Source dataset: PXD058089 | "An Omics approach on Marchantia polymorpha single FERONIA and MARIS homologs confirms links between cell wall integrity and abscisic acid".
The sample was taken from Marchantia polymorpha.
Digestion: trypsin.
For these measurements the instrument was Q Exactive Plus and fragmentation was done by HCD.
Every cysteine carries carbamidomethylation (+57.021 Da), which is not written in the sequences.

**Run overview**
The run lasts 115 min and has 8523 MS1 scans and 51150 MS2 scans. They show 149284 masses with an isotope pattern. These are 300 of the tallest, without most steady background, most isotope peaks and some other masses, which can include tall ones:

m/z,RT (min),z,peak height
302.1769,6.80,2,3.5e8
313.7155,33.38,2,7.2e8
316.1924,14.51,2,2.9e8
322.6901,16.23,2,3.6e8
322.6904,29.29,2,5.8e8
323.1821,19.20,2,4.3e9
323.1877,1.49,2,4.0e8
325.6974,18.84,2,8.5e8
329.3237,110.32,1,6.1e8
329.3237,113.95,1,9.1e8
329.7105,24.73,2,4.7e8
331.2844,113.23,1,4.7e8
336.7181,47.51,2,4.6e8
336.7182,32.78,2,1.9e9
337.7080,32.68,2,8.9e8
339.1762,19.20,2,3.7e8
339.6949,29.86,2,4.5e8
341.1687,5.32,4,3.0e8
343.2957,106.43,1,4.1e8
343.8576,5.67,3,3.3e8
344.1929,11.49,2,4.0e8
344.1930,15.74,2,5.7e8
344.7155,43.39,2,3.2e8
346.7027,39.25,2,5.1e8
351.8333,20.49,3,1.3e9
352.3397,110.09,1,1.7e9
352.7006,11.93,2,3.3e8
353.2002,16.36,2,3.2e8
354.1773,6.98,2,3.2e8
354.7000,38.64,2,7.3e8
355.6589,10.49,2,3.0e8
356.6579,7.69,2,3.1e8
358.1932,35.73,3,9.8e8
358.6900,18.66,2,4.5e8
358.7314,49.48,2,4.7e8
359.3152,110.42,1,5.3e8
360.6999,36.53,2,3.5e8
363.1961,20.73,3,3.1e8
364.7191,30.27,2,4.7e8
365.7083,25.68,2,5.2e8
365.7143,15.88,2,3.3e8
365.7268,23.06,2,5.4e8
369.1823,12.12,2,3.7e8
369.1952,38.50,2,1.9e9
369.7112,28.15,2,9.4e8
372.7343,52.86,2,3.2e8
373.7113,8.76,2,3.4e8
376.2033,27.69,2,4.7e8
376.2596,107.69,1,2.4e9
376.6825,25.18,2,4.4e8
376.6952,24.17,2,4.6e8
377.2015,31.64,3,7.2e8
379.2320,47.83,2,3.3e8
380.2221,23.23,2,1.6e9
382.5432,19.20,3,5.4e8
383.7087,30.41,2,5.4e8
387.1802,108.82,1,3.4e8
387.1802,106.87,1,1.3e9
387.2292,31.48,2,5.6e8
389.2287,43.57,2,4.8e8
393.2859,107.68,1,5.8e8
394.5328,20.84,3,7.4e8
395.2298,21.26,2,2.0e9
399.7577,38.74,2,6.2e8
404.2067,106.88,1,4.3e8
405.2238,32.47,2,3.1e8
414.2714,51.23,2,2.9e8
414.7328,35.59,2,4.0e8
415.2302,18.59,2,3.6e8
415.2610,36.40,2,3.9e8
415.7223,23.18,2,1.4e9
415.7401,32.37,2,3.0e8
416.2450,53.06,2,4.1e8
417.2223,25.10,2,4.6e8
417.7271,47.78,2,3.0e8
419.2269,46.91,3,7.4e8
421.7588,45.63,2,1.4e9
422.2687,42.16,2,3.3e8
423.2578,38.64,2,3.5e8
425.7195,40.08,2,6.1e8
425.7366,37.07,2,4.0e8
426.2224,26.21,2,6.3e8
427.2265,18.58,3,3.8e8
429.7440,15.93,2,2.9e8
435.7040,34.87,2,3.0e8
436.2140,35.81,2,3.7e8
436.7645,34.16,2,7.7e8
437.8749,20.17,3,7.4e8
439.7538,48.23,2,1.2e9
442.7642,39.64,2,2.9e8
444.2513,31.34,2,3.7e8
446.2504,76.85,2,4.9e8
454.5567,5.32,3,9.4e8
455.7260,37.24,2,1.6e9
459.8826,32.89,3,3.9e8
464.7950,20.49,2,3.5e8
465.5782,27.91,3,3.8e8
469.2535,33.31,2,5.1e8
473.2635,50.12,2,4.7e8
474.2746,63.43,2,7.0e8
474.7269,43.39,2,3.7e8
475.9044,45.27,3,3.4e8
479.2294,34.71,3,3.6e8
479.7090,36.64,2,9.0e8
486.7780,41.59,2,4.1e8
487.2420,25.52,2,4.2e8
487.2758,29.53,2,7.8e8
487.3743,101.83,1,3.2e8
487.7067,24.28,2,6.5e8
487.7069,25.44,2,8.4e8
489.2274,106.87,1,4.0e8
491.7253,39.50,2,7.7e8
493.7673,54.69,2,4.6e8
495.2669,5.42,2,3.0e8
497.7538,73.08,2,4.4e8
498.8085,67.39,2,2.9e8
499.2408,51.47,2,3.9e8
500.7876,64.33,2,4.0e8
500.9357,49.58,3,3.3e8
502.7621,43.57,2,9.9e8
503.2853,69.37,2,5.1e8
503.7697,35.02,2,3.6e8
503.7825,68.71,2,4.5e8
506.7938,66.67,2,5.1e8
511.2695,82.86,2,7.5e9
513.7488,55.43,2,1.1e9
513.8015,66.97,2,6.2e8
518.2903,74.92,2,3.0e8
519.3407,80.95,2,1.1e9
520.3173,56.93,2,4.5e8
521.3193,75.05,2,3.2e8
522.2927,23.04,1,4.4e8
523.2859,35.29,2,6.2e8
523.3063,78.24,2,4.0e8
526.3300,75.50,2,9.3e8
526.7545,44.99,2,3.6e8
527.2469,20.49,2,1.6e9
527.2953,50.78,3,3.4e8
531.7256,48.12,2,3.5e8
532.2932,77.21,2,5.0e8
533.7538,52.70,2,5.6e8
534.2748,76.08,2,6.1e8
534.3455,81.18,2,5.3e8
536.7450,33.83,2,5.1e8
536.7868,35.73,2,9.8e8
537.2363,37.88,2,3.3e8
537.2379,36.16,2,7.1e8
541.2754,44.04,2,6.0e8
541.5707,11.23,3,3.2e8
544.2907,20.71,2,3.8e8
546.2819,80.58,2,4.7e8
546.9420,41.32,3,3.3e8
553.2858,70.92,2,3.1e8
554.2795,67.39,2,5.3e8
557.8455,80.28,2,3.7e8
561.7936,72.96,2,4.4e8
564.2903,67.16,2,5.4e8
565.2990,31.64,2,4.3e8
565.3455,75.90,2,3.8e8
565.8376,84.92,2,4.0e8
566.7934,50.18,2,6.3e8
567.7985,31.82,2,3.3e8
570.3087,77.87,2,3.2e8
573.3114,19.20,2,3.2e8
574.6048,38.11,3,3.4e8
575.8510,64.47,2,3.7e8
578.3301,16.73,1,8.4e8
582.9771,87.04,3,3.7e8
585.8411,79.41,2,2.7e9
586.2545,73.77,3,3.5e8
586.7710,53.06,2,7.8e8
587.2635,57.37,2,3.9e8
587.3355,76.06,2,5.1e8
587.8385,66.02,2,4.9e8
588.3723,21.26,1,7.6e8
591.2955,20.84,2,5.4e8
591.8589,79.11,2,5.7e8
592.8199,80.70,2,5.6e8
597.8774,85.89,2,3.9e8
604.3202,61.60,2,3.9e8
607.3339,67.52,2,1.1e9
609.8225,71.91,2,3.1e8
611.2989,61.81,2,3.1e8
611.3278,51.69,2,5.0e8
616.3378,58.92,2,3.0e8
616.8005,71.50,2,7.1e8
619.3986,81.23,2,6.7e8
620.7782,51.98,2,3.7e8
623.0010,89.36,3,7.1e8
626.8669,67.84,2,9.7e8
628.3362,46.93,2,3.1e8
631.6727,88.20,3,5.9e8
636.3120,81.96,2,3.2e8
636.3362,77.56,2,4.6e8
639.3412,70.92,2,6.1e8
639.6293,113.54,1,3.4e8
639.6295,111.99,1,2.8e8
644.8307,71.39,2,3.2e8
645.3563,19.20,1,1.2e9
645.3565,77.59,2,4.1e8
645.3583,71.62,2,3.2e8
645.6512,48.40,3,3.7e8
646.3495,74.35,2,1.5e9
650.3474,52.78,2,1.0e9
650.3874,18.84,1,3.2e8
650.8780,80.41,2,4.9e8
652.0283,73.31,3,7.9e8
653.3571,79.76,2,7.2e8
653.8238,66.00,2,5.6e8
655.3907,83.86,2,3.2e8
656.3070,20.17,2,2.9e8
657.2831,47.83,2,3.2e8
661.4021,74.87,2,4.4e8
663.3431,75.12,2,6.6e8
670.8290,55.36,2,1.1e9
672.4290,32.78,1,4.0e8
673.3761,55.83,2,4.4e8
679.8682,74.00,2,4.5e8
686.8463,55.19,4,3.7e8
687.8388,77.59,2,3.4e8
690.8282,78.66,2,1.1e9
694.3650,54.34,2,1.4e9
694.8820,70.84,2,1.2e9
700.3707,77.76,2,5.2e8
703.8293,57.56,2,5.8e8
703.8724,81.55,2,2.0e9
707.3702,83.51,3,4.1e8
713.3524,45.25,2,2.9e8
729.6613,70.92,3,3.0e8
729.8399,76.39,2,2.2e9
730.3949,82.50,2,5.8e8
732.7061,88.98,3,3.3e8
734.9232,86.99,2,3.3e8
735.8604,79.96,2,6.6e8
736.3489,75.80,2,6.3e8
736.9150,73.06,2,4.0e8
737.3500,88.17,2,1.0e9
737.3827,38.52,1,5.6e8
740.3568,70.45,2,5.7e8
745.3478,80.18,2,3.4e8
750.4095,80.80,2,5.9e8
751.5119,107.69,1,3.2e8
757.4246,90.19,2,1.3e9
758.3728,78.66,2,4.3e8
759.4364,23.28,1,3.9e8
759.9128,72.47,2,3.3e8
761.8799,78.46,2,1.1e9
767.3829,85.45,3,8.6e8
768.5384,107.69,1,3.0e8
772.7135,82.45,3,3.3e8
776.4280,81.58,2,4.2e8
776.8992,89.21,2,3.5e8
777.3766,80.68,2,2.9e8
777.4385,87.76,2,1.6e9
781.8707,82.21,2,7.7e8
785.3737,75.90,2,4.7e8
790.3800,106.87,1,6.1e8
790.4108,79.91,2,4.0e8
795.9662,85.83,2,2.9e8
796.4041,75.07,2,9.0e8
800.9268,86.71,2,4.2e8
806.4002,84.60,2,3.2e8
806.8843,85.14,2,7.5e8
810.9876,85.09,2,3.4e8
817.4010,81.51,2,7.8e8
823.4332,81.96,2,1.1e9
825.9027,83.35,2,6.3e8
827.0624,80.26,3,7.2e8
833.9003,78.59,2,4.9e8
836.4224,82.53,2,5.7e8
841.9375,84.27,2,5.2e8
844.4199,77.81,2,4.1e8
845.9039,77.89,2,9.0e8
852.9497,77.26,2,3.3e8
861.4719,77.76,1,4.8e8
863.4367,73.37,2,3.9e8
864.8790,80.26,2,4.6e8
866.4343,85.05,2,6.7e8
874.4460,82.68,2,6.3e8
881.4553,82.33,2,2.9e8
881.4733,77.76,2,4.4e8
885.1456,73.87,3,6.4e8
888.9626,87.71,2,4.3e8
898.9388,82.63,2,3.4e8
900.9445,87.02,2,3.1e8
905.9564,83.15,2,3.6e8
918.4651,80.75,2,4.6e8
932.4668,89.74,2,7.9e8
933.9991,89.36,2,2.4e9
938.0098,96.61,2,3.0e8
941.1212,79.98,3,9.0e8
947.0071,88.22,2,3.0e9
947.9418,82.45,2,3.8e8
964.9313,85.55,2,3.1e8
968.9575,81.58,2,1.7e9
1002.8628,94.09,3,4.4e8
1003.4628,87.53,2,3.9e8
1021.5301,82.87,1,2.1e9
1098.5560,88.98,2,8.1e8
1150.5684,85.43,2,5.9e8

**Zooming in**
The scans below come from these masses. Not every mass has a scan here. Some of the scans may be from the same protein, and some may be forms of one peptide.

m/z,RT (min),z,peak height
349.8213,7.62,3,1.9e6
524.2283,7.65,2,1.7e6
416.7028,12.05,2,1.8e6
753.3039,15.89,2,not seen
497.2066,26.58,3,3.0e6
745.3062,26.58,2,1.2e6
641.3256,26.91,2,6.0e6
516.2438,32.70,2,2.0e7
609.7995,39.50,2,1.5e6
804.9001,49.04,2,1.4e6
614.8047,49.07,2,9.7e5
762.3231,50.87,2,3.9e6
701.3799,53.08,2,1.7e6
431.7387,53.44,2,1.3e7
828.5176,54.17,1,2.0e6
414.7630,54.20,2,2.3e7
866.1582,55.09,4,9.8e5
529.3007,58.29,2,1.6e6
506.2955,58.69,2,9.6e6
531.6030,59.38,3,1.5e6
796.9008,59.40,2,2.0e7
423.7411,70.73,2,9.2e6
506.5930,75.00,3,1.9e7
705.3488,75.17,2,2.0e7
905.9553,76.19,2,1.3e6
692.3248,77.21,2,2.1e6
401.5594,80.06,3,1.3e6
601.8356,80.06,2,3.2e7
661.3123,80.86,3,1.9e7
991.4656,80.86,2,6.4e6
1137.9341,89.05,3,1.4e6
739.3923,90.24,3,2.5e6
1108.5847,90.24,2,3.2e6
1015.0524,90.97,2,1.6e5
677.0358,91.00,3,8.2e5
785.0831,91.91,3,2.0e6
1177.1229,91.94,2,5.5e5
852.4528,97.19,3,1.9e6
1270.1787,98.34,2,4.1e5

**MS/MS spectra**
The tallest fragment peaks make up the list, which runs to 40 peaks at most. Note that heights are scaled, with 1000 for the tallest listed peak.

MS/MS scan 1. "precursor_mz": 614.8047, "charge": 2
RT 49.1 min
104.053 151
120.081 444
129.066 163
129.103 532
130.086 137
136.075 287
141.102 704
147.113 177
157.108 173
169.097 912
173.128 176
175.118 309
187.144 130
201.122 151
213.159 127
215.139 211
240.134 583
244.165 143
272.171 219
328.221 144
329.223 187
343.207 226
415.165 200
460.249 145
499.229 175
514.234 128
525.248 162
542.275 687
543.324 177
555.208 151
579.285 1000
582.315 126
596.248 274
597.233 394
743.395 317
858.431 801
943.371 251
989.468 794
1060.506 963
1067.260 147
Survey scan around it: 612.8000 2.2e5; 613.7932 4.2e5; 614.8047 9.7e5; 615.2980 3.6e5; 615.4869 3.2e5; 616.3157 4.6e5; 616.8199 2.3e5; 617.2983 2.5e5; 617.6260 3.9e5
Proposed sequence: APAMDEASIAPR (99%)
Annotation:
579.285 → y11^2
1060.506 → y10
169.097 → b2
858.431 → y8
989.468 → y9
141.102 → a2
240.134 → b3
597.233 → b6-18
743.395 → y7
175.118 → y1
343.207 → y3
272.171 → y2
415.165 → int PAMD
543.324 → y5
173.128 → int SI-28
157.108 → y1-18
104.053 → immonium M
201.122 → int SI

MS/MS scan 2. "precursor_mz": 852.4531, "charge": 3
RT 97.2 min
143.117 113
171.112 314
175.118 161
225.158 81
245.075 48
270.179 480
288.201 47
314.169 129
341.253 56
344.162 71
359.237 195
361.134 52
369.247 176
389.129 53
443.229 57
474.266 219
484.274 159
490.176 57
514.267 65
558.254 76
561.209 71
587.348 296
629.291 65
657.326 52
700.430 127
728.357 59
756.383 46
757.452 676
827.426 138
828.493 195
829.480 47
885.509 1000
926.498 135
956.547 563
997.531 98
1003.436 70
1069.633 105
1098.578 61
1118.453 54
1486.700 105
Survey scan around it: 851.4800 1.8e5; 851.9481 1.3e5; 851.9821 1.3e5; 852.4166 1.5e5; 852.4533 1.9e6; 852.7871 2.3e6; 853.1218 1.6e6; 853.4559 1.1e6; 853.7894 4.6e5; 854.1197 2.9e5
Proposed sequence: AVVVDPVM[Oxidation]VATSGDELAGAGILDALR (99%)
Annotation:
885.509 → y9
757.452 → y7
956.547 → y10
270.179 → b3
171.112 → b2
587.348 → y5
474.266 → y4
359.237 → y3
828.493 → y8
369.247 → b4
175.118 → y1
484.274 → b5
827.426 → b8
926.498 → b9
314.169 → int VVD
700.430 → y6
143.117 → a2
1069.633 → y11
1486.700 → b15
997.531 → b10
344.162 → int PVM[Oxidation]
514.267 → int PVM[Oxidation]VA
1098.578 → b11
443.229 → int PVM[Oxidation]V
341.253 → a4
389.129 → int SGDE
361.134 → int TSGD
245.075 → int DE
288.201 → y2

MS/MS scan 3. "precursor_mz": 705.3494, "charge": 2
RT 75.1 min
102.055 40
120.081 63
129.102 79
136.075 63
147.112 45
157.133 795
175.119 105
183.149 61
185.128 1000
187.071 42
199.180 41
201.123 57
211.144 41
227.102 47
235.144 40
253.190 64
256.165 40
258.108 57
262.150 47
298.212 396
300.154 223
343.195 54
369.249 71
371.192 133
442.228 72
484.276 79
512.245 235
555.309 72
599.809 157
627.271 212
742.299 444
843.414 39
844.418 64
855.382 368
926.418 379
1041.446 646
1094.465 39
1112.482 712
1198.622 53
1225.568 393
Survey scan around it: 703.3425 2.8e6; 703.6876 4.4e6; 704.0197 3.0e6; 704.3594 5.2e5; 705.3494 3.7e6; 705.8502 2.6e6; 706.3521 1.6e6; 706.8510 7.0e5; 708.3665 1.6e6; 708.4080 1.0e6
Proposed sequence: AILADALDDSYSR (99%)
Annotation:
185.128 → b2
157.133 → a2
1112.482 → y10
1041.446 → y9
742.299 → y6
298.212 → b3
1225.568 → y11
926.418 → y8
855.382 → y7
512.245 → y4
300.154 → int LAD
627.271 → y5
371.192 → int LADA
175.119 → y1
484.276 → b5
555.309 → b6
369.249 → b4
136.075 → immonium Y
258.108 → int ADA
262.150 → y2
187.071 → int AD
1094.465 → y10-18

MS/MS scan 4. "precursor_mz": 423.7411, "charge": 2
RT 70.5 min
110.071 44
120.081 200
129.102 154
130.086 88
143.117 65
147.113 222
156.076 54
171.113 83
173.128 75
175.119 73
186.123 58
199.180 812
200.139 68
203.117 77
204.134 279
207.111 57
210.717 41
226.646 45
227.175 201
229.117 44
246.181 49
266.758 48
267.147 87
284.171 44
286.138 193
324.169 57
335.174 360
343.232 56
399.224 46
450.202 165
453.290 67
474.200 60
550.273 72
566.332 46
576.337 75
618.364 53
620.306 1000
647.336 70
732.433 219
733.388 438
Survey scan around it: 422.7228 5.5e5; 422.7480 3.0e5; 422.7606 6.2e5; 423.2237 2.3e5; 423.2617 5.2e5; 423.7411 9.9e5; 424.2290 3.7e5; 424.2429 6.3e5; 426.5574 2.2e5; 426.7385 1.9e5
Proposed sequence: ILGLDMGK (99%)
Annotation:
620.306 → y6
199.180 → a2
733.388 → y7
335.174 → y3
204.134 → y2
147.113 → y1
227.175 → b2
286.138 → int GLD
450.202 → y4
129.102 → y1-18
130.086 → y1-17
171.113 → int LG
143.117 → int LG-28
186.123 → y2-18
399.224 → int LGLD
229.117 → int LD

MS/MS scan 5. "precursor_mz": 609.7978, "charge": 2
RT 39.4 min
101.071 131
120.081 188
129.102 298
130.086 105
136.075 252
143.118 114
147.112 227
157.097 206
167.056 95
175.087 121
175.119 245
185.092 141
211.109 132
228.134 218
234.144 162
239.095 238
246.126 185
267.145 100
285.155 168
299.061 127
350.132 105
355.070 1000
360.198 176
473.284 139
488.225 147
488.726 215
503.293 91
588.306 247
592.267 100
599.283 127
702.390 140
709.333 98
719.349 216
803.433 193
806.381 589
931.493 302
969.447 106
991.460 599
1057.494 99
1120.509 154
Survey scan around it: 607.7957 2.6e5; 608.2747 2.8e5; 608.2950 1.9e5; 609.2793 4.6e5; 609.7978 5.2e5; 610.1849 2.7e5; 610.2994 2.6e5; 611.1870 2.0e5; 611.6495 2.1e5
Proposed sequence: INGQSMDINAR (99%)
Annotation:
991.460 → y9
806.381 → y7
588.306 → y5
175.119 → y1
228.134 → b2
719.349 → y6
360.198 → y3
285.155 → b3
473.284 → y4
211.109 → b2-17
101.071 → immonium Q
267.145 → b3-18

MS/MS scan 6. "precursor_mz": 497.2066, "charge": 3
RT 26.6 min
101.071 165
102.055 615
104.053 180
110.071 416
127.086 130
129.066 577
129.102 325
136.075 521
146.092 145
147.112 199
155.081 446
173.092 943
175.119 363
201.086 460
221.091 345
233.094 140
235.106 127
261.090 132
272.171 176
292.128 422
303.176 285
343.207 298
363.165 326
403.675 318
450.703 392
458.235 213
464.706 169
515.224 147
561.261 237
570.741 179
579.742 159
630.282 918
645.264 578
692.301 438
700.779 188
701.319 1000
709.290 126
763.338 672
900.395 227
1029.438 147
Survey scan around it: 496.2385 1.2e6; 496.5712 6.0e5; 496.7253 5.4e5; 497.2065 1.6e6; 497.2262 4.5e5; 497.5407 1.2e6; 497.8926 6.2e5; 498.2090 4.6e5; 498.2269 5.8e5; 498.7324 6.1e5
Proposed sequence: AEMEEHAMEEQR (99%)
Annotation:
173.092 → a2
763.338 → y6
102.055 → immonium E
645.264 → y10^2
201.086 → b2
692.301 → y5
110.071 → immonium H
450.703 → y7^2
175.119 → y1
303.176 → y2
561.261 → y4
900.395 → y7
700.779 → y11-18^2
104.053 → immonium M
570.741 → y9-18^2
101.071 → immonium Q
579.742 → y9^2
1029.438 → y8
515.224 → y8^2
233.094 → int EM-28
261.090 → int EM

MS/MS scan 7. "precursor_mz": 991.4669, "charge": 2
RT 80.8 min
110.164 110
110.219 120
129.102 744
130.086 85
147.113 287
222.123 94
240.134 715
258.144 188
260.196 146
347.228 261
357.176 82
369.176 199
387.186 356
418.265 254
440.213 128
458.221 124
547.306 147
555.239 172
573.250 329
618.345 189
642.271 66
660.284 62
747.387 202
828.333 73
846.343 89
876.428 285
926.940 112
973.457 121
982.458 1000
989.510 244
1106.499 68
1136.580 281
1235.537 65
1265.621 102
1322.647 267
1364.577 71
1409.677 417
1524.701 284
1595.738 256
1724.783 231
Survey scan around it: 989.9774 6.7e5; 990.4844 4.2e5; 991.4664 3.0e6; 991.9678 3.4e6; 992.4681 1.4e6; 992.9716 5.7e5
Proposed sequence: EKEADSGEFLEEAEASLK (99%)
Annotation:
982.458 → prec-18^2
129.102 → y1-18
240.134 → b2-18
1409.677 → y13
387.186 → b3
573.250 → b5
147.113 → y1
876.428 → y8
1524.701 → y14
1136.580 → y10
1322.647 → y12
347.228 → y3
1595.738 → y15
418.265 → y4
989.510 → y9
1724.783 → y16
747.387 → y7
369.176 → b3-18
618.345 → y6
258.144 → b2
555.239 → b5-18
547.306 → y5
260.196 → y2
440.213 → b4-18
458.221 → b4
926.940 → y17^2
1265.621 → y11
846.343 → b8
130.086 → y1-17
828.333 → b8-18
1364.577 → b12
1106.499 → b10
642.271 → b6-18
1235.537 → b11
660.284 → b6

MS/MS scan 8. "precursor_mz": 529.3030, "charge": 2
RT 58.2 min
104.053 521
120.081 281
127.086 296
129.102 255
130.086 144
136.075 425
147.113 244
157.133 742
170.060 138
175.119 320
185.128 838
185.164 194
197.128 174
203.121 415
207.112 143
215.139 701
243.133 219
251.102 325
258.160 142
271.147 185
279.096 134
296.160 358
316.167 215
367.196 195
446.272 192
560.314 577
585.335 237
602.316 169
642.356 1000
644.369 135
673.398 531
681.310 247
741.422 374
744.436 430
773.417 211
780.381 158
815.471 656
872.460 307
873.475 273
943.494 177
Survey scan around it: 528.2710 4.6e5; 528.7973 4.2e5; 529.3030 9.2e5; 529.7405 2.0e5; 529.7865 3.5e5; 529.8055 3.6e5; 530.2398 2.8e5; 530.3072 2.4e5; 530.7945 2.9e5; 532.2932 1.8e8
Proposed sequence: ELAALNGTIR (99%)
Annotation:
215.139 → a2
815.471 → y8
560.314 → y5
673.398 → y6
744.436 → y7
296.160 → b3-18
175.119 → y1
243.133 → b2
367.196 → b4-18
446.272 → y4

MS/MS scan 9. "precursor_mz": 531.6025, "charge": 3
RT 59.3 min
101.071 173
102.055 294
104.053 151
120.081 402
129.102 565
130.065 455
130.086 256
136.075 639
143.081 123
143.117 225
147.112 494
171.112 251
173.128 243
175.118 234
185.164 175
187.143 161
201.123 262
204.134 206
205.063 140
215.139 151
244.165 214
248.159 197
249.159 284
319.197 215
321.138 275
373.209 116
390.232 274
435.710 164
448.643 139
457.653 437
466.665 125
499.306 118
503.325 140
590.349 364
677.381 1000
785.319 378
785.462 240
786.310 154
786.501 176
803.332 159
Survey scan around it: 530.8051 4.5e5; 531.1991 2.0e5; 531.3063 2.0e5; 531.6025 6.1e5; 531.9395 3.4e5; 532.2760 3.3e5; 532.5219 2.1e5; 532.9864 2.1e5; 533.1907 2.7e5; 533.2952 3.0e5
Proposed sequence: TPMGGQSGSLSSLAATK (99%)
Annotation:
677.381 → y7
129.102 → y1-18
147.112 → y1
785.319 → b9-18
590.349 → y6
390.232 → y4
130.086 → y1-17
171.112 → a2
319.197 → y3
248.159 → y2
101.071 → immonium Q
803.332 → b9
786.310 → b9-17
104.053 → immonium M
373.209 → y4-17

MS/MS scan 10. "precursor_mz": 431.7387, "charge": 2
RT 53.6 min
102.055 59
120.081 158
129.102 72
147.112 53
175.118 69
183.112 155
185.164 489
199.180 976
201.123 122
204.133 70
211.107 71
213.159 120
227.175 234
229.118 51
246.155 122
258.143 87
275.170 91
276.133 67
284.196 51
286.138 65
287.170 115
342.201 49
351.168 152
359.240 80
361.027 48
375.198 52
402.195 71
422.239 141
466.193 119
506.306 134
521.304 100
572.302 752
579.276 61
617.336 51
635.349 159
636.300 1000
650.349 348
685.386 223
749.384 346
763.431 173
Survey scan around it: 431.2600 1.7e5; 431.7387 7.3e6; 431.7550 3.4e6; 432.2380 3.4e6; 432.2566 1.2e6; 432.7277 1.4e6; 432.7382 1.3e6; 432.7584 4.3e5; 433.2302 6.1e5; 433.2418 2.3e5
Relative to scan 4, this peptide measures about 16.00 Da heavier. Recurring here: scan 4's b2, y1 and y2. Shifted by that mass: scan 4's y3 to 351.168, y4 to 466.193, y6 to 636.300, y7 to 749.384.
Proposed sequence: ILGLDM[Oxidation]GK (99%)
Annotation:
636.300 → y6
199.180 → a2
572.302 → y6-64
749.384 → y7
227.175 → b2
685.386 → y7-64
351.168 → y3
201.123 → int LD-28
466.193 → y4
287.170 → y3-64
129.102 → y1-18
402.195 → y4-64
204.133 → y2
286.138 → int GLD
579.276 → y5
147.112 → y1
375.198 → y7^2
284.196 → b3
229.118 → int LD
Another precursor seems to contribute: VLEVFQK [z=2] - b2 213.159, y2 275.170, b3 342.201, y3 422.239, y4 521.304, y5 650.349, y6 763.431

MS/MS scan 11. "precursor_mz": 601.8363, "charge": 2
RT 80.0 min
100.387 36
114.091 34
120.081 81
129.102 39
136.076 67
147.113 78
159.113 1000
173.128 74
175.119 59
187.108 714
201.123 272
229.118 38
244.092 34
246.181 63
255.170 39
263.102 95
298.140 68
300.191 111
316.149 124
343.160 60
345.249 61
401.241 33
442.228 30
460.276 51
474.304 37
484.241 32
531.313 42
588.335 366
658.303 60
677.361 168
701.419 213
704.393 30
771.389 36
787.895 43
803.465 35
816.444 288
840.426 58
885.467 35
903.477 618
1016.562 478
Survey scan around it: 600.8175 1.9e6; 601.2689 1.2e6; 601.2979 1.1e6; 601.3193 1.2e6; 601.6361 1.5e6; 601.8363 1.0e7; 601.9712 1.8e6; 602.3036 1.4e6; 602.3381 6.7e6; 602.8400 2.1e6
Proposed sequence: SVLSDIGADVVK (99%)
Annotation:
159.113 → a2
187.108 → b2
903.477 → y9
1016.562 → y10
588.335 → y6
816.444 → y8
201.123 → int LS
701.419 → y7
316.149 → int LSD
300.191 → b3
147.113 → y1
173.128 → int LS-28
298.140 → int LSD-18
246.181 → y2
345.249 → y3
343.160 → int GADV
460.276 → y4
531.313 → y5
129.102 → y1-18
229.118 → int DI
885.467 → y9-18
244.092 → int GAD
484.241 → b5-18

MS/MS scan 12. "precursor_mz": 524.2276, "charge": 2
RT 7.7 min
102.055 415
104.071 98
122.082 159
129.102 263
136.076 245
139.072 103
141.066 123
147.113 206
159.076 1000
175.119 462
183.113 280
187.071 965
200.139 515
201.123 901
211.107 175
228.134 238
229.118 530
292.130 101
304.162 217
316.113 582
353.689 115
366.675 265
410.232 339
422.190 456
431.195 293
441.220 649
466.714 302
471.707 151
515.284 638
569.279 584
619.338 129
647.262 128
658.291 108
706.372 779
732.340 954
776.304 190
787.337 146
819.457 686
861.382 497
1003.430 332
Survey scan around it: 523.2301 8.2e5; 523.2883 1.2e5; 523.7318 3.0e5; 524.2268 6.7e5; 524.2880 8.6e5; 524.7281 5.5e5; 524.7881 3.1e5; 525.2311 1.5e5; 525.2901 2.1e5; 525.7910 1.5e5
Proposed sequence: DAEYQHER (99%)
Annotation:
159.076 → a2
187.071 → b2
732.340 → y5
441.220 → y3
569.279 → y4
316.113 → b3
861.382 → y6
175.119 → y1
422.190 → y6-18^2
102.055 → immonium E
466.714 → y7^2
431.195 → y6^2
366.675 → y5^2
136.076 → immonium Y
304.162 → y2
292.130 → int YQ

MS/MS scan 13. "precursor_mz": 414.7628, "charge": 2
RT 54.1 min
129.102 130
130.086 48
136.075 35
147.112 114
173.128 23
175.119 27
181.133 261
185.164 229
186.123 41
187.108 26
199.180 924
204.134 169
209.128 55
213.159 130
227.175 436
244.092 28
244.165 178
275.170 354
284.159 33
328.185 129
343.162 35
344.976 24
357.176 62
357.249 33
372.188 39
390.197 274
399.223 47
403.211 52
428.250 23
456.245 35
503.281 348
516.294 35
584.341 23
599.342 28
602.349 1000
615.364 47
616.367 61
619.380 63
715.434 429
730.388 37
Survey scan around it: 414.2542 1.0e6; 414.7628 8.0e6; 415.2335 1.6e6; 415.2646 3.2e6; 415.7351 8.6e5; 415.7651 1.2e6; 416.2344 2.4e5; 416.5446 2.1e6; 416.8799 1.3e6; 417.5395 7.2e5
Proposed sequence: ILVLDAGK (99%)
Annotation:
602.349 → y6
199.180 → a2
227.175 → b2
715.434 → y7
275.170 → y3
503.281 → y5
390.197 → y4
185.164 → int LV-28
204.134 → y2
213.159 → int LV
129.102 → y1-18
328.185 → int VLD
147.112 → y1
357.176 → int LDAG
130.086 → y1-17
399.223 → int VLDA
186.123 → y2-18
372.188 → y4-18
244.092 → int DAG
187.108 → y2-17
584.341 → y6-18
Another precursor seems to contribute: VDVIPMR [z=2] - y1 175.119, y3 403.211, y4 516.294, y5 615.364, y6 730.388

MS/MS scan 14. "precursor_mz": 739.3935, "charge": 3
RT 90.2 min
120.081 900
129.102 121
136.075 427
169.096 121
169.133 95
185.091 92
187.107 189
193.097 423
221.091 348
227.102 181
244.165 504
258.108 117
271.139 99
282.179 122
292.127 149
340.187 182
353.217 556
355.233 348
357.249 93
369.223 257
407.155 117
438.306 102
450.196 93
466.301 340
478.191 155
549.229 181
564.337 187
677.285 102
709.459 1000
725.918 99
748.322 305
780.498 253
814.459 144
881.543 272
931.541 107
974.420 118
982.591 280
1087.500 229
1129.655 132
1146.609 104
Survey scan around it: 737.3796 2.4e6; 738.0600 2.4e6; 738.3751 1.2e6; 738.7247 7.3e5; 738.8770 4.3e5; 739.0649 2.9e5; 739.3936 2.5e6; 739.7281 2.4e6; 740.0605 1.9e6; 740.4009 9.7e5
Proposed sequence: GYADAAQAPELFTTAPALAIPK (99%)
Annotation:
709.459 → y7
120.081 → immonium F
353.217 → int APAL
244.165 → y2
136.075 → immonium Y
193.097 → a2
221.091 → b2
355.233 → y7^2
466.301 → int PALAI
748.322 → b8
982.591 → y10
881.543 → y9
780.498 → y8
1087.500 → b11
340.187 → int PEL
227.102 → int PE
549.229 → b6
478.191 → b5
292.127 → b3
1129.655 → y11
282.179 → int PAL
169.096 → int AP
129.102 → y1-18
974.420 → b10
258.108 → int ADA
407.155 → b4
677.285 → b7
271.139 → int AAQ
725.918 → y14-18^2
357.249 → y3
450.196 → a5

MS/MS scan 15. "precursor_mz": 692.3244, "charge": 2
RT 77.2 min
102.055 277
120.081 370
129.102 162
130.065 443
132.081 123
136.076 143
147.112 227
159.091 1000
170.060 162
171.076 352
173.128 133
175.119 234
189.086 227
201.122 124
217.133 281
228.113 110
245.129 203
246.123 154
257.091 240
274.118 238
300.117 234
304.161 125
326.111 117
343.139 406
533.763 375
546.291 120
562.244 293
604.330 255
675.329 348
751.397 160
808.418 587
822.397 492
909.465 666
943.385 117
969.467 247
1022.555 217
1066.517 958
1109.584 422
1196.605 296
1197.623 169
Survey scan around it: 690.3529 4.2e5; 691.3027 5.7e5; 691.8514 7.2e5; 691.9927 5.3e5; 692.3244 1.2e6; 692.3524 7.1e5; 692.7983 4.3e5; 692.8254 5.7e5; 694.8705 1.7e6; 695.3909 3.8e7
Proposed sequence: TSEPFFLEEER (99%)
Annotation:
1066.517 → y8
822.397 → b7
533.763 → y8^2
120.081 → immonium F
171.076 → b2-18
675.329 → y5
562.244 → b5
102.055 → immonium E
969.467 → y7
300.117 → b3-18
175.119 → y1
189.086 → b2
304.161 → y2
Another precursor seems to contribute: WSSLTGFSEQIK [z=2] - y1 147.112, b2 274.118, y5 604.330, y6 751.397, y7 808.418, y8 909.465, y9 1022.555, y10 1109.584, y11 1196.605

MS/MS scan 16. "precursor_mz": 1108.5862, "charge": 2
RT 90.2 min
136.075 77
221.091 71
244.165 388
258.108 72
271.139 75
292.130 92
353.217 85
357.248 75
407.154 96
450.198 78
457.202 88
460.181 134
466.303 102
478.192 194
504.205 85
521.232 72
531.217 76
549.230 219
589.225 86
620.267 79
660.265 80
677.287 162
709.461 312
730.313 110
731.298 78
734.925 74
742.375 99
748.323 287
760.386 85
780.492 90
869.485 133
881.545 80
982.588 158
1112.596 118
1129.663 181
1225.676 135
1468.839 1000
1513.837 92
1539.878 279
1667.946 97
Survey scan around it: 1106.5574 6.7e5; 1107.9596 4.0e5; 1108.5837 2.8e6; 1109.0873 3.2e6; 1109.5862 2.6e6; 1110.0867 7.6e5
The same neutral mass as scan 14, at another charge and at about the same time. The peaks in common include scan 14's b8, y2, y3, y7, y8, y9, y10 and y11.
Proposed sequence: GYADAAQAPELFTTAPALAIPK (99%)
Annotation:
1468.839 → y14
244.165 → y2
709.461 → y7
748.323 → b8
1539.878 → y15
549.230 → b6
478.192 → b5
1129.663 → y11
677.287 → b7
982.588 → y10
460.181 → b5-18
730.313 → b8-18
466.303 → int PALAI
1667.946 → y16
407.154 → b4
292.130 → b3
780.492 → y8
353.217 → int APAL
660.265 → b7-17
881.545 → y9
450.198 → a5
731.298 → b8-17
136.075 → immonium Y
531.217 → b6-18
357.248 → y3
271.139 → int AAQ
734.925 → y14^2
258.108 → int ADA
521.232 → a6
221.091 → b2

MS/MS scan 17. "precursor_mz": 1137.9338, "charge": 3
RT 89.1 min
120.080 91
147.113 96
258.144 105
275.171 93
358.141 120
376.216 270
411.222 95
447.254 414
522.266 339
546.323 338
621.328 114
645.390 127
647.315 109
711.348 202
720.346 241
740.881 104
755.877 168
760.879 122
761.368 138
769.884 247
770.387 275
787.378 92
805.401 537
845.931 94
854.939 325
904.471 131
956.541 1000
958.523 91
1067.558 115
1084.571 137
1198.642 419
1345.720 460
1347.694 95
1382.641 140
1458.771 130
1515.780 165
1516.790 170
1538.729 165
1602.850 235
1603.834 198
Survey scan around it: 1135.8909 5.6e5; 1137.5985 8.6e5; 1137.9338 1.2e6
Proposed sequence: EVM[Oxidation]ASPRPEQLQGVAVVSGLFNQPDVVVATQK via the M+2 peak (99%)
Annotation:
956.541 → y9
805.401 → b15^2
1345.720 → y12
1198.642 → y11
447.254 → y4
546.323 → y5
854.939 → b16^2
770.387 → b14^2 iso1
376.216 → y3
769.884 → b14^2
720.346 → b13^2
1602.850 → y15
711.348 → b13-18^2
761.368 → b14-17^2
904.471 → b17^2
1458.771 → y13
645.390 → y6
760.879 → b14-18^2
358.141 → b3-18
1067.558 → y10-17
258.144 → y2-17
147.113 → y1
411.222 → int PDVV
845.931 → b16-18^2
275.171 → y2
787.378 → b7
120.080 → immonium F

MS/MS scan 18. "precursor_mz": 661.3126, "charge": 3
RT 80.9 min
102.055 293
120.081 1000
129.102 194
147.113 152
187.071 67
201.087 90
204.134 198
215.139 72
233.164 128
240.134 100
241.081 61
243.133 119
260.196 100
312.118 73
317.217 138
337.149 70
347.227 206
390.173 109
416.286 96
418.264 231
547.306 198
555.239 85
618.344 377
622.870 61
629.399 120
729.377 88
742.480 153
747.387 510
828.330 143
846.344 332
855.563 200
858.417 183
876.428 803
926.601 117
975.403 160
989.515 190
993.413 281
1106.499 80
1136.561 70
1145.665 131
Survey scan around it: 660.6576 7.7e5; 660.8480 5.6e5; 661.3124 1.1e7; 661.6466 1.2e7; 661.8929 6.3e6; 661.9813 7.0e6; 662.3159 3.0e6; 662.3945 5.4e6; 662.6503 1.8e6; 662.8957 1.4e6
The same neutral mass as scan 7, at another charge and at about the same time. Shared peaks include that scan's y2, y3, y4, y5, y6, y7, y8 and y9.
Proposed sequence: EKEADSGEFLEEAEASLK (99%)
Annotation:
120.081 → immonium F
876.428 → y8
747.387 → y7
618.344 → y6
846.344 → b8
102.055 → a1
993.413 → b9
418.264 → y4
347.227 → y3
547.306 → y5
129.102 → y1-18
989.515 → y9
858.417 → y8-18
975.403 → b9-18
147.113 → y1
828.330 → b8-18
243.133 → int LE
260.196 → y2
240.134 → b2-18
201.087 → int EA
729.377 → y7-18
555.239 → b5-18
1106.499 → b10
215.139 → int LE-28
187.071 → int AD

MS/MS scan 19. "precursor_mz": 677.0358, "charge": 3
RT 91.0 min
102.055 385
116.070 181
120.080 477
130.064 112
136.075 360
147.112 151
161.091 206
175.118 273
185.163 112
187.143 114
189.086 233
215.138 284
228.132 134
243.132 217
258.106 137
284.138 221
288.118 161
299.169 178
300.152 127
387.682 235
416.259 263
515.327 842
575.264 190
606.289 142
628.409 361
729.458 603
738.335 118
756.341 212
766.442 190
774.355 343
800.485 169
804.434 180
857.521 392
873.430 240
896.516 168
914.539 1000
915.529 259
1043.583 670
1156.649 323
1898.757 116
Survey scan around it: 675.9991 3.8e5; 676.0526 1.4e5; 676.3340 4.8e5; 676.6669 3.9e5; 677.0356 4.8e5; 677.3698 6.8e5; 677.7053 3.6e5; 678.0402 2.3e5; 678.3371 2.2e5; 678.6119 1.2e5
Proposed sequence: STSEAVQAVIEGGATIVQIR (99%)
Annotation:
914.539 → y9
515.327 → y4
1043.583 → y10
729.458 → y6
857.521 → y8
102.055 → immonium E
628.409 → y5
774.355 → b8
1156.649 → y11
215.138 → int TI
175.118 → y1
416.259 → y3
873.430 → b9
189.086 → b2
243.132 → int IE
756.341 → b8-18
161.091 → a2
575.264 → b6
299.169 → int AVQ
800.485 → y7
896.516 → y9-18
288.118 → int SEA
258.106 → b3-18
228.132 → int VQ
300.152 → int EAV
187.143 → int TI-28

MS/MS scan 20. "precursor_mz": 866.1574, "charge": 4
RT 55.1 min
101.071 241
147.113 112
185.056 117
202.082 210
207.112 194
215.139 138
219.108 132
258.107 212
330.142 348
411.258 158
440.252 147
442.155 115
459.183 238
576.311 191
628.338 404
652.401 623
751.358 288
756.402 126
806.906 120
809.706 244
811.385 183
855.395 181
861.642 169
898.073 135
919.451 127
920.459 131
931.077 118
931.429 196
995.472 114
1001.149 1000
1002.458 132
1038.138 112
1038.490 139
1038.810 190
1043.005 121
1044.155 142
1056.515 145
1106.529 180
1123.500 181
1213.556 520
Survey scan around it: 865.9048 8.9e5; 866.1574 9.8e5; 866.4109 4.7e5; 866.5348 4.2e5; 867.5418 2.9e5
Proposed sequence: SNQEPIVEHPEDDDNKNTEIVHYQPAPSTR via the M+2 peak (90%)
Annotation:
1001.149 → y26^3
1213.556 → y21^2
628.338 → y6
330.142 → b3
751.358 → b7-17
101.071 → immonium Q
459.183 → b4
258.107 → int QE
202.082 → b2
576.311 → int PIVEH
1056.515 → y9
1044.155 → y27^3
898.073 → y23^3
920.459 → y8 iso1
919.451 → y8
756.402 → y7
1043.005 → y18^2
806.906 → y14^2
185.056 → b2-17
442.155 → b4-17

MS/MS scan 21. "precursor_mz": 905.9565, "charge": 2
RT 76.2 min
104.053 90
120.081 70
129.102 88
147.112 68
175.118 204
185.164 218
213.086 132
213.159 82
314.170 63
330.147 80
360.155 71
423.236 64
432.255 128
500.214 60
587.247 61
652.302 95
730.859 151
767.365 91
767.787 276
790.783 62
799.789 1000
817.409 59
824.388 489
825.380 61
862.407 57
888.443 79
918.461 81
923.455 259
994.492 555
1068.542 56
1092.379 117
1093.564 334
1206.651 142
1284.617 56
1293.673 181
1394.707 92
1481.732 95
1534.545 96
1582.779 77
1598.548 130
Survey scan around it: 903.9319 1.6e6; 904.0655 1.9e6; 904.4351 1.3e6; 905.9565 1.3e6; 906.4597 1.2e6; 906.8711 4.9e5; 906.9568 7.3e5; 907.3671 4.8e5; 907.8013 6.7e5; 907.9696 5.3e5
Proposed sequence: MPTSTSLVAVGYGDGTVR (99%)
Annotation:
994.492 → y10
824.388 → y8
1093.564 → y11
923.455 → y9
185.164 → int LV-28
175.118 → y1
1293.673 → y13
1206.651 → y12
432.255 → y4
767.365 → y7
104.053 → immonium M
213.159 → int LV
330.147 → b3
888.443 → b9
587.247 → b6-18
500.214 → b5-18
817.409 → b8

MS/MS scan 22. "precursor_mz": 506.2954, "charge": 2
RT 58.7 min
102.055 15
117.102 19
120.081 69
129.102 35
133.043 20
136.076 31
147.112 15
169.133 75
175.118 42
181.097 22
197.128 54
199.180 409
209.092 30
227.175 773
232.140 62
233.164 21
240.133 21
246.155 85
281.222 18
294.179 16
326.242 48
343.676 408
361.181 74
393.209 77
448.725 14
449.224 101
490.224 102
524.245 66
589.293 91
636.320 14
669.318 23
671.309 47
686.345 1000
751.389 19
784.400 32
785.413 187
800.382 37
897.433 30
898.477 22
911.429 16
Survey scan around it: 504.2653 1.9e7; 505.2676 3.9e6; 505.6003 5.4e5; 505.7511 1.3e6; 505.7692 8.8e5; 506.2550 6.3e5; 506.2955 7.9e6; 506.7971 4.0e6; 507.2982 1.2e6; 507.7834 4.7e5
Proposed sequence: LLVPVEEGR (99%)
Annotation:
686.345 → y6
227.175 → b2
199.180 → a2
343.676 → y6^2
785.413 → y7
490.224 → y4
589.293 → y5
393.209 → y7^2
169.133 → int VP-28
361.181 → y3
232.140 → y2
197.128 → int VP
326.242 → b3
175.118 → y1
669.318 → y6-17
102.055 → immonium E

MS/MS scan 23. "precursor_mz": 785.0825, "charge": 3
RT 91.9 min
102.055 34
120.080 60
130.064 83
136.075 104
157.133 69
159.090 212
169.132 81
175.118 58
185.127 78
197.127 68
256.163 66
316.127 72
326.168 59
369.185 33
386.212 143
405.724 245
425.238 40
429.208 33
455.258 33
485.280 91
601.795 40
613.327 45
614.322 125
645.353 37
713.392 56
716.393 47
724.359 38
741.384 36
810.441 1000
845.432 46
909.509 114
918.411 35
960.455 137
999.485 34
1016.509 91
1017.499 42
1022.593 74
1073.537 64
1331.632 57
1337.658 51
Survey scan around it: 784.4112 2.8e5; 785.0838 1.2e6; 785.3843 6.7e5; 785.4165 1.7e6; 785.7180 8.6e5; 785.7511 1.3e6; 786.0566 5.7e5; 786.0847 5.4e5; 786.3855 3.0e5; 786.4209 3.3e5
Proposed sequence: AIAATNAGAFQWEIVPVEVPGGR (99%)
Annotation:
810.441 → y8
405.724 → y8^2
159.090 → immonium W
386.212 → y4
614.322 → y6
909.509 → y9
1016.509 → b11
485.280 → y5
169.132 → int VP-28
185.127 → b2
1022.593 → y10
316.127 → int WE
157.133 → a2
197.127 → int VP
256.163 → b3
120.080 → immonium F
326.168 → int PVE
175.118 → y1
1331.632 → b13
713.392 → y7
613.327 → b7
425.238 → int VPVE
724.359 → b9-17
741.384 → b9
102.055 → immonium E
999.485 → b11-17
369.185 → y4-17
429.208 → int WEI
455.258 → y9^2

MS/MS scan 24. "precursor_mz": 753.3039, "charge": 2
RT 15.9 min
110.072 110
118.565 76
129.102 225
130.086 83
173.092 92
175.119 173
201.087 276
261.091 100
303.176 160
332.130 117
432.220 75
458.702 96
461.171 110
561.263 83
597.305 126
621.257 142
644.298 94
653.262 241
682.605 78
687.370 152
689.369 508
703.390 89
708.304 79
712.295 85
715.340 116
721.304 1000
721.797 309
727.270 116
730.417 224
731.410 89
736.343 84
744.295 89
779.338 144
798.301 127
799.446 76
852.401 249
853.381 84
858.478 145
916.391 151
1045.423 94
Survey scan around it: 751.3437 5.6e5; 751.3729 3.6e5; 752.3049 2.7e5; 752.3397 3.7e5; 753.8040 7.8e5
Against scan 6, this peptide measures about 16.00 Da heavier. Recurring here: that scan's b2, y1, y2 and y4. Shifted by that mass, divided by the ion's charge: that scan's y5 to 708.304, y6 to 779.338, y7 to 916.391, y7^2 to 458.702, y8 to 1045.423.
Proposed sequence: AEMEEHAM[Oxidation]EEQR (99%)
Annotation:
721.304 → prec-64^2
201.087 → b2
852.401 → y7-64
653.262 → y10^2
175.119 → y1
303.176 → y2
916.391 → y7
779.338 → y6
798.301 → b7
332.130 → b3
715.340 → y6-64
727.270 → b6
461.171 → b4
110.072 → immonium H
458.702 → y7^2
644.298 → y5-64
1045.423 → y8
173.092 → a2
744.295 → prec-18^2
561.263 → y4
708.304 → y5
432.220 → y3

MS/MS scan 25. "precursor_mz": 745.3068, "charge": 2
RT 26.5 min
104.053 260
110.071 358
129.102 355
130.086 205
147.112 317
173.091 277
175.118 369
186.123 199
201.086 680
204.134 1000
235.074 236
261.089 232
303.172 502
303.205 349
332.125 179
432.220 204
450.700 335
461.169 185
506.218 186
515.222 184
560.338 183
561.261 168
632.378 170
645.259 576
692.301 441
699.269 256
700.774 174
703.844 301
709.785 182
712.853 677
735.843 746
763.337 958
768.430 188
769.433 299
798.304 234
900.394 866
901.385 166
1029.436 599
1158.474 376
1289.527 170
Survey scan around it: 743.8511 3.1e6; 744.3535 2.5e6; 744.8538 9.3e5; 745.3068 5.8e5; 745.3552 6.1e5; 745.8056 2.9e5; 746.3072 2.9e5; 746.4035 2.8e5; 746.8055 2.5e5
Same neutral mass as scan 6, at another charge and at about the same time. Shared peaks include that scan's y4, y5, y6, y7, y7^2, y8, y8^2 and y10^2.
Proposed sequence: AEMEEHAMEEQR (99%)
Annotation:
763.337 → y6
900.394 → y7
201.086 → b2
1029.436 → y8
645.259 → y10^2
303.172 → y2
692.301 → y5
1158.474 → y9
175.118 → y1
110.071 → immonium H
450.700 → y7^2
173.091 → a2
104.053 → immonium M
798.304 → b7
261.089 → int EM
432.220 → y3
506.218 → y8-18^2
461.169 → b4
515.222 → y8^2
709.785 → y11^2
332.125 → b3
700.774 → y11-18^2
1289.527 → y10
561.261 → y4

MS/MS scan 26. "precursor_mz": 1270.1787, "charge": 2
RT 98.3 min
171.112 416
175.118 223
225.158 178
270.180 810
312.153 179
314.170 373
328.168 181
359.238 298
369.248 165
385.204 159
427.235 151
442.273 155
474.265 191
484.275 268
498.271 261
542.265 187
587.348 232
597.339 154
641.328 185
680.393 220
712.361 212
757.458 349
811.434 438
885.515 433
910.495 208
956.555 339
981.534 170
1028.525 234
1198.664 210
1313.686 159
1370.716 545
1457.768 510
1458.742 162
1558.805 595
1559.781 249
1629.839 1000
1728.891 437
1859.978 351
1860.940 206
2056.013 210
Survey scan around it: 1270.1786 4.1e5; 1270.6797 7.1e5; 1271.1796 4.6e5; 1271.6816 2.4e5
Against scan 2, this peptide measures about 15.99 Da lighter. The peaks in common include that scan's b5, y1, y3, y4, y5, y7, y9 and y10. Shifted by that mass: scan 2's b8 to 811.434, b9 to 910.495, b10 to 981.534.
Proposed sequence: AVVVDPVMVATSGDELAGAGILDALR (99%)
Annotation:
1629.839 → y17
270.180 → b3
1558.805 → y16
1370.716 → y14
1457.768 → y15
811.434 → b8
1728.891 → y18
885.515 → y9
171.112 → b2
314.170 → int VVD
1859.978 → y19
757.458 → y7
956.555 → y10
359.238 → y3
484.275 → b5
498.271 → int PVMVA
1028.525 → y21^2
587.348 → y5
175.118 → y1
680.393 → b7
1198.664 → y12
910.495 → b9
474.265 → y4
328.168 → int PVM
312.153 → int VDP
981.534 → b10
369.248 → b4
1313.686 → y13
427.235 → int PVMV

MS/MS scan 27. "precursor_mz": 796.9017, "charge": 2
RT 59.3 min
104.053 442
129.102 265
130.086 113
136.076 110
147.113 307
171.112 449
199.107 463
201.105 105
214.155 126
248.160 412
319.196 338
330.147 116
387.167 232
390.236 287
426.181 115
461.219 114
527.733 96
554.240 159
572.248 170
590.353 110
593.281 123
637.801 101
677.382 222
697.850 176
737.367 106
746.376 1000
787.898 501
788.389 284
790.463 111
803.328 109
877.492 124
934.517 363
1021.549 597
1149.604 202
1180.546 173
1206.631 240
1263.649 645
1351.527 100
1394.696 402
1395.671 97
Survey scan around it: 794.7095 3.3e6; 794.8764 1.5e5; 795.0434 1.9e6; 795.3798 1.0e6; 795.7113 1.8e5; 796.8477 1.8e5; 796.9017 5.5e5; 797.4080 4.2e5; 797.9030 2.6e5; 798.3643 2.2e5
The same neutral mass as scan 9, at another charge and at about the same time. The peaks in common include scan 9's b9, y1, y2, y3, y4, y6 and y7.
Proposed sequence: TPMGGQSGSLSSLAATK (99%)
Annotation:
746.376 → y16^2
1263.649 → y14
1021.549 → y11
787.898 → prec-18^2
199.107 → b2
171.112 → a2
104.053 → immonium M
248.160 → y2
1394.696 → y15
934.517 → y10
319.196 → y3
147.113 → y1
390.236 → y4
788.389 → prec-17^2
129.102 → y1-18
1206.631 → y13
387.167 → b4
677.382 → y7
1149.604 → y12
697.850 → y15^2
572.248 → b6
554.240 → b6-18
877.492 → y9
330.147 → b3
426.181 → b5-18
130.086 → y1-17
790.463 → y8
590.353 → y6
803.328 → b9
737.367 → y16-18^2

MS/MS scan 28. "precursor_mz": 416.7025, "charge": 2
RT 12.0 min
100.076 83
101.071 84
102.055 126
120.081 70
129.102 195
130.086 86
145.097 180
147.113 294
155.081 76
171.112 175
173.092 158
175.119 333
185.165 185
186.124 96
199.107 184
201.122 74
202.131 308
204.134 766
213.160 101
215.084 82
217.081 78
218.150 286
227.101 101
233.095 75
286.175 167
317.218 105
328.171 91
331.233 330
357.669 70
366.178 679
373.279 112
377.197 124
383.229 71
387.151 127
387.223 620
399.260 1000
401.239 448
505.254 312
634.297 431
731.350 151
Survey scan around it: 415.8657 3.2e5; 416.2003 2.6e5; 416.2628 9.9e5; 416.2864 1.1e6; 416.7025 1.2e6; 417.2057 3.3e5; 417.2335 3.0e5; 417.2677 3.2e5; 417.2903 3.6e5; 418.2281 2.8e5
Proposed sequence: TPEQAMR (99%)
Annotation:
366.178 → y6^2
634.297 → y5
175.119 → y1
505.254 → y4
199.107 → b2
171.112 → a2
731.350 → y6
102.055 → immonium E
377.197 → y3
101.071 → immonium Q
357.669 → y6-17^2

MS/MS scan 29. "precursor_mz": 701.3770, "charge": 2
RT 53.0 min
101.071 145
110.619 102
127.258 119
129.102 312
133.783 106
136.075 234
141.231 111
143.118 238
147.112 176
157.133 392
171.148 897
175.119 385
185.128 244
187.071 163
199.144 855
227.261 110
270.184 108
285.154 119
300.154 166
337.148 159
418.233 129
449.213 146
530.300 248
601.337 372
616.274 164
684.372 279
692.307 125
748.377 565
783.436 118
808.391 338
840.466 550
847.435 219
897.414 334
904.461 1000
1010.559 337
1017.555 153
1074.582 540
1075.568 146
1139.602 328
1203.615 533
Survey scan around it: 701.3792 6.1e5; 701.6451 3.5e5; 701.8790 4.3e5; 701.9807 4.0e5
Proposed sequence: VVEGLGVM[Oxidation]AQQVR (99%)
Annotation:
904.461 → y8
171.148 → a2
199.144 → b2
748.377 → y6
840.466 → y8-64
1074.582 → y10
1203.615 → y11
175.119 → y1
601.337 → y5
530.300 → y4
847.435 → y7
300.154 → int EGL
187.071 → int EG
1017.555 → y9
101.071 → immonium Q

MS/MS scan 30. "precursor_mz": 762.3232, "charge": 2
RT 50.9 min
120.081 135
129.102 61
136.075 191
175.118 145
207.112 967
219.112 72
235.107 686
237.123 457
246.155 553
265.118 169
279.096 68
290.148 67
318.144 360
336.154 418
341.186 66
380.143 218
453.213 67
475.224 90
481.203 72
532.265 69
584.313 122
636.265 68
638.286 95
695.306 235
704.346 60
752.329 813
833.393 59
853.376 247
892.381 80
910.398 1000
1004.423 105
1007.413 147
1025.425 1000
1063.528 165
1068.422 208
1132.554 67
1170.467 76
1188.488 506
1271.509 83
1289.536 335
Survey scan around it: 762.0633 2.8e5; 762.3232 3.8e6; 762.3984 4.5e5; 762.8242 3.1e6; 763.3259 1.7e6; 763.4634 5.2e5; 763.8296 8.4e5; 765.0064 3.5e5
Proposed sequence: SFTYDGTGGYNDAR (99%)
Annotation:
910.398 → y9
1025.425 → y10
207.112 → a2
752.329 → y7
235.107 → b2
246.155 → y2
1188.488 → y11
237.123 → int TY-28
336.154 → b3
318.144 → b3-18
1289.536 → y12
853.376 → y8
695.306 → y6
380.143 → int TYD
136.075 → immonium Y
265.118 → int TY
1007.413 → y10-18
175.118 → y1
120.081 → immonium F
638.286 → y5
475.224 → y4
892.381 → y9-18
1170.467 → y11-18
481.203 → b4-18
636.265 → y12-18^2
279.096 → int YD

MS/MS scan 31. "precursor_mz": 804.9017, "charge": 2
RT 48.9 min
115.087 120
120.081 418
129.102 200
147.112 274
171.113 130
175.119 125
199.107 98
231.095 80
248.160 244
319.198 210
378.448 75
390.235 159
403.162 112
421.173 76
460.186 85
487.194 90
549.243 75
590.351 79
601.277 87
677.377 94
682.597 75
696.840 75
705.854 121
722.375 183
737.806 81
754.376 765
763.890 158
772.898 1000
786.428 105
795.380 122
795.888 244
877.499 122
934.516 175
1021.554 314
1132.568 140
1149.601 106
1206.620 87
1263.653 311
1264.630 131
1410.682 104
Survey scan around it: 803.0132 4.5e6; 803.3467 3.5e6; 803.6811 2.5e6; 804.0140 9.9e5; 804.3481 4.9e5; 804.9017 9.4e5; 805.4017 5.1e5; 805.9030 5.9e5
Relative to scan 27, the neutral mass is about 16.00 Da heavier. Recurring here: that scan's y6, y7, y9, y10, y11, y12, y13 and y14. Shifted by that mass, divided by the ion's charge: scan 27's b4 to 403.162, y15 to 1410.682, y15^2 to 705.854, y16^2 to 754.376.
Proposed sequence: TPM[Oxidation]GGQSGSLSSLAATK (99%)
Annotation:
772.898 → prec-64^2
754.376 → y16^2
1021.554 → y11
1263.653 → y14
147.112 → y1
248.160 → y2
795.888 → prec-18^2
319.198 → y3
129.102 → y1-18
722.375 → y16-64^2
934.516 → y10
390.235 → y4
171.113 → a2
877.499 → y9
705.854 → y15^2
403.162 → b4
1149.601 → y12
1410.682 → y15
199.107 → b2
677.377 → y7
487.194 → int PM[Oxidation]GGQ
1206.620 → y13
460.186 → b5
590.351 → y6
696.840 → y15-18^2

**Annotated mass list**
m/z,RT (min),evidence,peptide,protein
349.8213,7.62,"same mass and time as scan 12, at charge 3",DAEYQHER,Branchpoint-bridging protein (A0A176VJT5)
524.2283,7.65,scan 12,DAEYQHER,Branchpoint-bridging protein (A0A176VJT5)
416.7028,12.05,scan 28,TPEQAMR,thiamine phosphate synthase (A0A176VT76)
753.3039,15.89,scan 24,AEMEEHAM[Oxidation]EEQR,ABC-type xenobiotic transporter (A0A176VLG8)
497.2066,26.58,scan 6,AEMEEHAMEEQR,ABC-type xenobiotic transporter (A0A176VLG8)
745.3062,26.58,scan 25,AEMEEHAMEEQR,ABC-type xenobiotic transporter (A0A176VLG8)
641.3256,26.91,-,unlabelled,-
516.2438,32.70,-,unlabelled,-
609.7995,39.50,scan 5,INGQSMDINAR,ABC-type xenobiotic transporter (A0A176VLG8)
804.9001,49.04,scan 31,TPM[Oxidation]GGQSGSLSSLAATK,Uncharacterized protein (A0A176WFX6)
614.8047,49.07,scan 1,APAMDEASIAPR,Uncharacterized protein (A0A176WFX6)
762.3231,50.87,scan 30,SFTYDGTGGYNDAR,Branchpoint-bridging protein (A0A176VJT5)
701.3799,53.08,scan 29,VVEGLGVM[Oxidation]AQQVR,ABC-type xenobiotic transporter (A0A176VLG8)
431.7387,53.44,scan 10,ILGLDM[Oxidation]GK,Uncharacterized protein (A0A176WFX6)
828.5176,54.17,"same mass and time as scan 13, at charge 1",ILVLDAGK,ABC-type xenobiotic transporter (A0A176VLG8)
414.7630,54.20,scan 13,ILVLDAGK,ABC-type xenobiotic transporter (A0A176VLG8)
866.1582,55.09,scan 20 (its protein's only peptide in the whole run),SNQEPIVEHPEDDDNKNTEIVHYQPAPSTR via the M+2 peak,Uncharacterized protein (A0A176WI91) (rests on one peptide)
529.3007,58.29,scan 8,ELAALNGTIR,Branchpoint-bridging protein (A0A176VJT5)
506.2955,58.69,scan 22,LLVPVEEGR,Branchpoint-bridging protein (A0A176VJT5)
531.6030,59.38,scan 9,TPMGGQSGSLSSLAATK,Uncharacterized protein (A0A176WFX6)
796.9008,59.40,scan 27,TPMGGQSGSLSSLAATK,Uncharacterized protein (A0A176WFX6)
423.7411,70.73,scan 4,ILGLDMGK,Uncharacterized protein (A0A176WFX6)
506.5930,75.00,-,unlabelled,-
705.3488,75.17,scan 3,AILADALDDSYSR,thiamine phosphate synthase (A0A176VT76)
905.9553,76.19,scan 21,MPTSTSLVAVGYGDGTVR,Small-subunit processome Utp12 domain-containing protein (A0A176WHU0)
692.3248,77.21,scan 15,TSEPFFLEEER,Small-subunit processome Utp12 domain-containing protein (A0A176WHU0)
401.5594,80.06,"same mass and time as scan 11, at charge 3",SVLSDIGADVVK,thiamine phosphate synthase (A0A176VT76)
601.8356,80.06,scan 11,SVLSDIGADVVK,thiamine phosphate synthase (A0A176VT76)
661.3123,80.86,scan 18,EKEADSGEFLEEAEASLK,thiamine phosphate synthase (A0A176VT76)
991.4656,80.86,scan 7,EKEADSGEFLEEAEASLK,thiamine phosphate synthase (A0A176VT76)
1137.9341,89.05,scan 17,EVM[Oxidation]ASPRPEQLQGVAVVSGLFNQPDVVVATQK via the M+2 peak,thiamine phosphate synthase (A0A176VT76)
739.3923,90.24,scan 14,GYADAAQAPELFTTAPALAIPK,Uncharacterized protein (A0A176WFX6)
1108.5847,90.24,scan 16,GYADAAQAPELFTTAPALAIPK,Uncharacterized protein (A0A176WFX6)
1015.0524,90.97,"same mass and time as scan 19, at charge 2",STSEAVQAVIEGGATIVQIR,thiamine phosphate synthase (A0A176VT76)
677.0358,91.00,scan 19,STSEAVQAVIEGGATIVQIR,thiamine phosphate synthase (A0A176VT76)
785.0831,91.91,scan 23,AIAATNAGAFQWEIVPVEVPGGR,Uncharacterized protein (A0A176WFX6)
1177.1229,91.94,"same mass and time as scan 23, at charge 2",AIAATNAGAFQWEIVPVEVPGGR,Uncharacterized protein (A0A176WFX6)
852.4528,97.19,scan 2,AVVVDPVM[Oxidation]VATSGDELAGAGILDALR,thiamine phosphate synthase (A0A176VT76)
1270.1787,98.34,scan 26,AVVVDPVMVATSGDELAGAGILDALR,thiamine phosphate synthase (A0A176VT76)

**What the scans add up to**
- Scans 1, 4, 9, 10, 14, 16, 23, 27 and 31: 5 peptides of Uncharacterized protein (AXG93_2912s1090, A0A176WFX6). These scans cover residues 41-52, 62-78, 236-258, 328-349 and 380-387 of its 451 residues.
- Scans 2, 3, 7, 11, 17, 18, 19, 26 and 28: 7 peptides of thiamine phosphate synthase (AXG93_1217s1600, A0A176VT76). These scans cover residues 112-123, 173-198, 386-423, 477-483, 538-569 and 572-584 of its 586 residues.
- Scans 5, 6, 13, 24, 25 and 29: 4 peptides of ABC-type xenobiotic transporter (AXG93_2550s1470, A0A176VLG8). These scans cover residues 1129-1139, 1454-1461, 1506-1517 and 1600-1612 of its 1640 residues.
- Scans 8, 12, 22 and 30: 4 peptides of Branchpoint-bridging protein (AXG93_3873s1390, A0A176VJT5). These scans cover residues 101-108, 137-150, 438-446 and 456-465 of its 1041 residues.
- Scans 15 and 21: 2 peptides of Small-subunit processome Utp12 domain-containing protein (AXG93_786s1060, A0A176WHU0). These scans cover residues 74-91 and 687-697 of its 936 residues.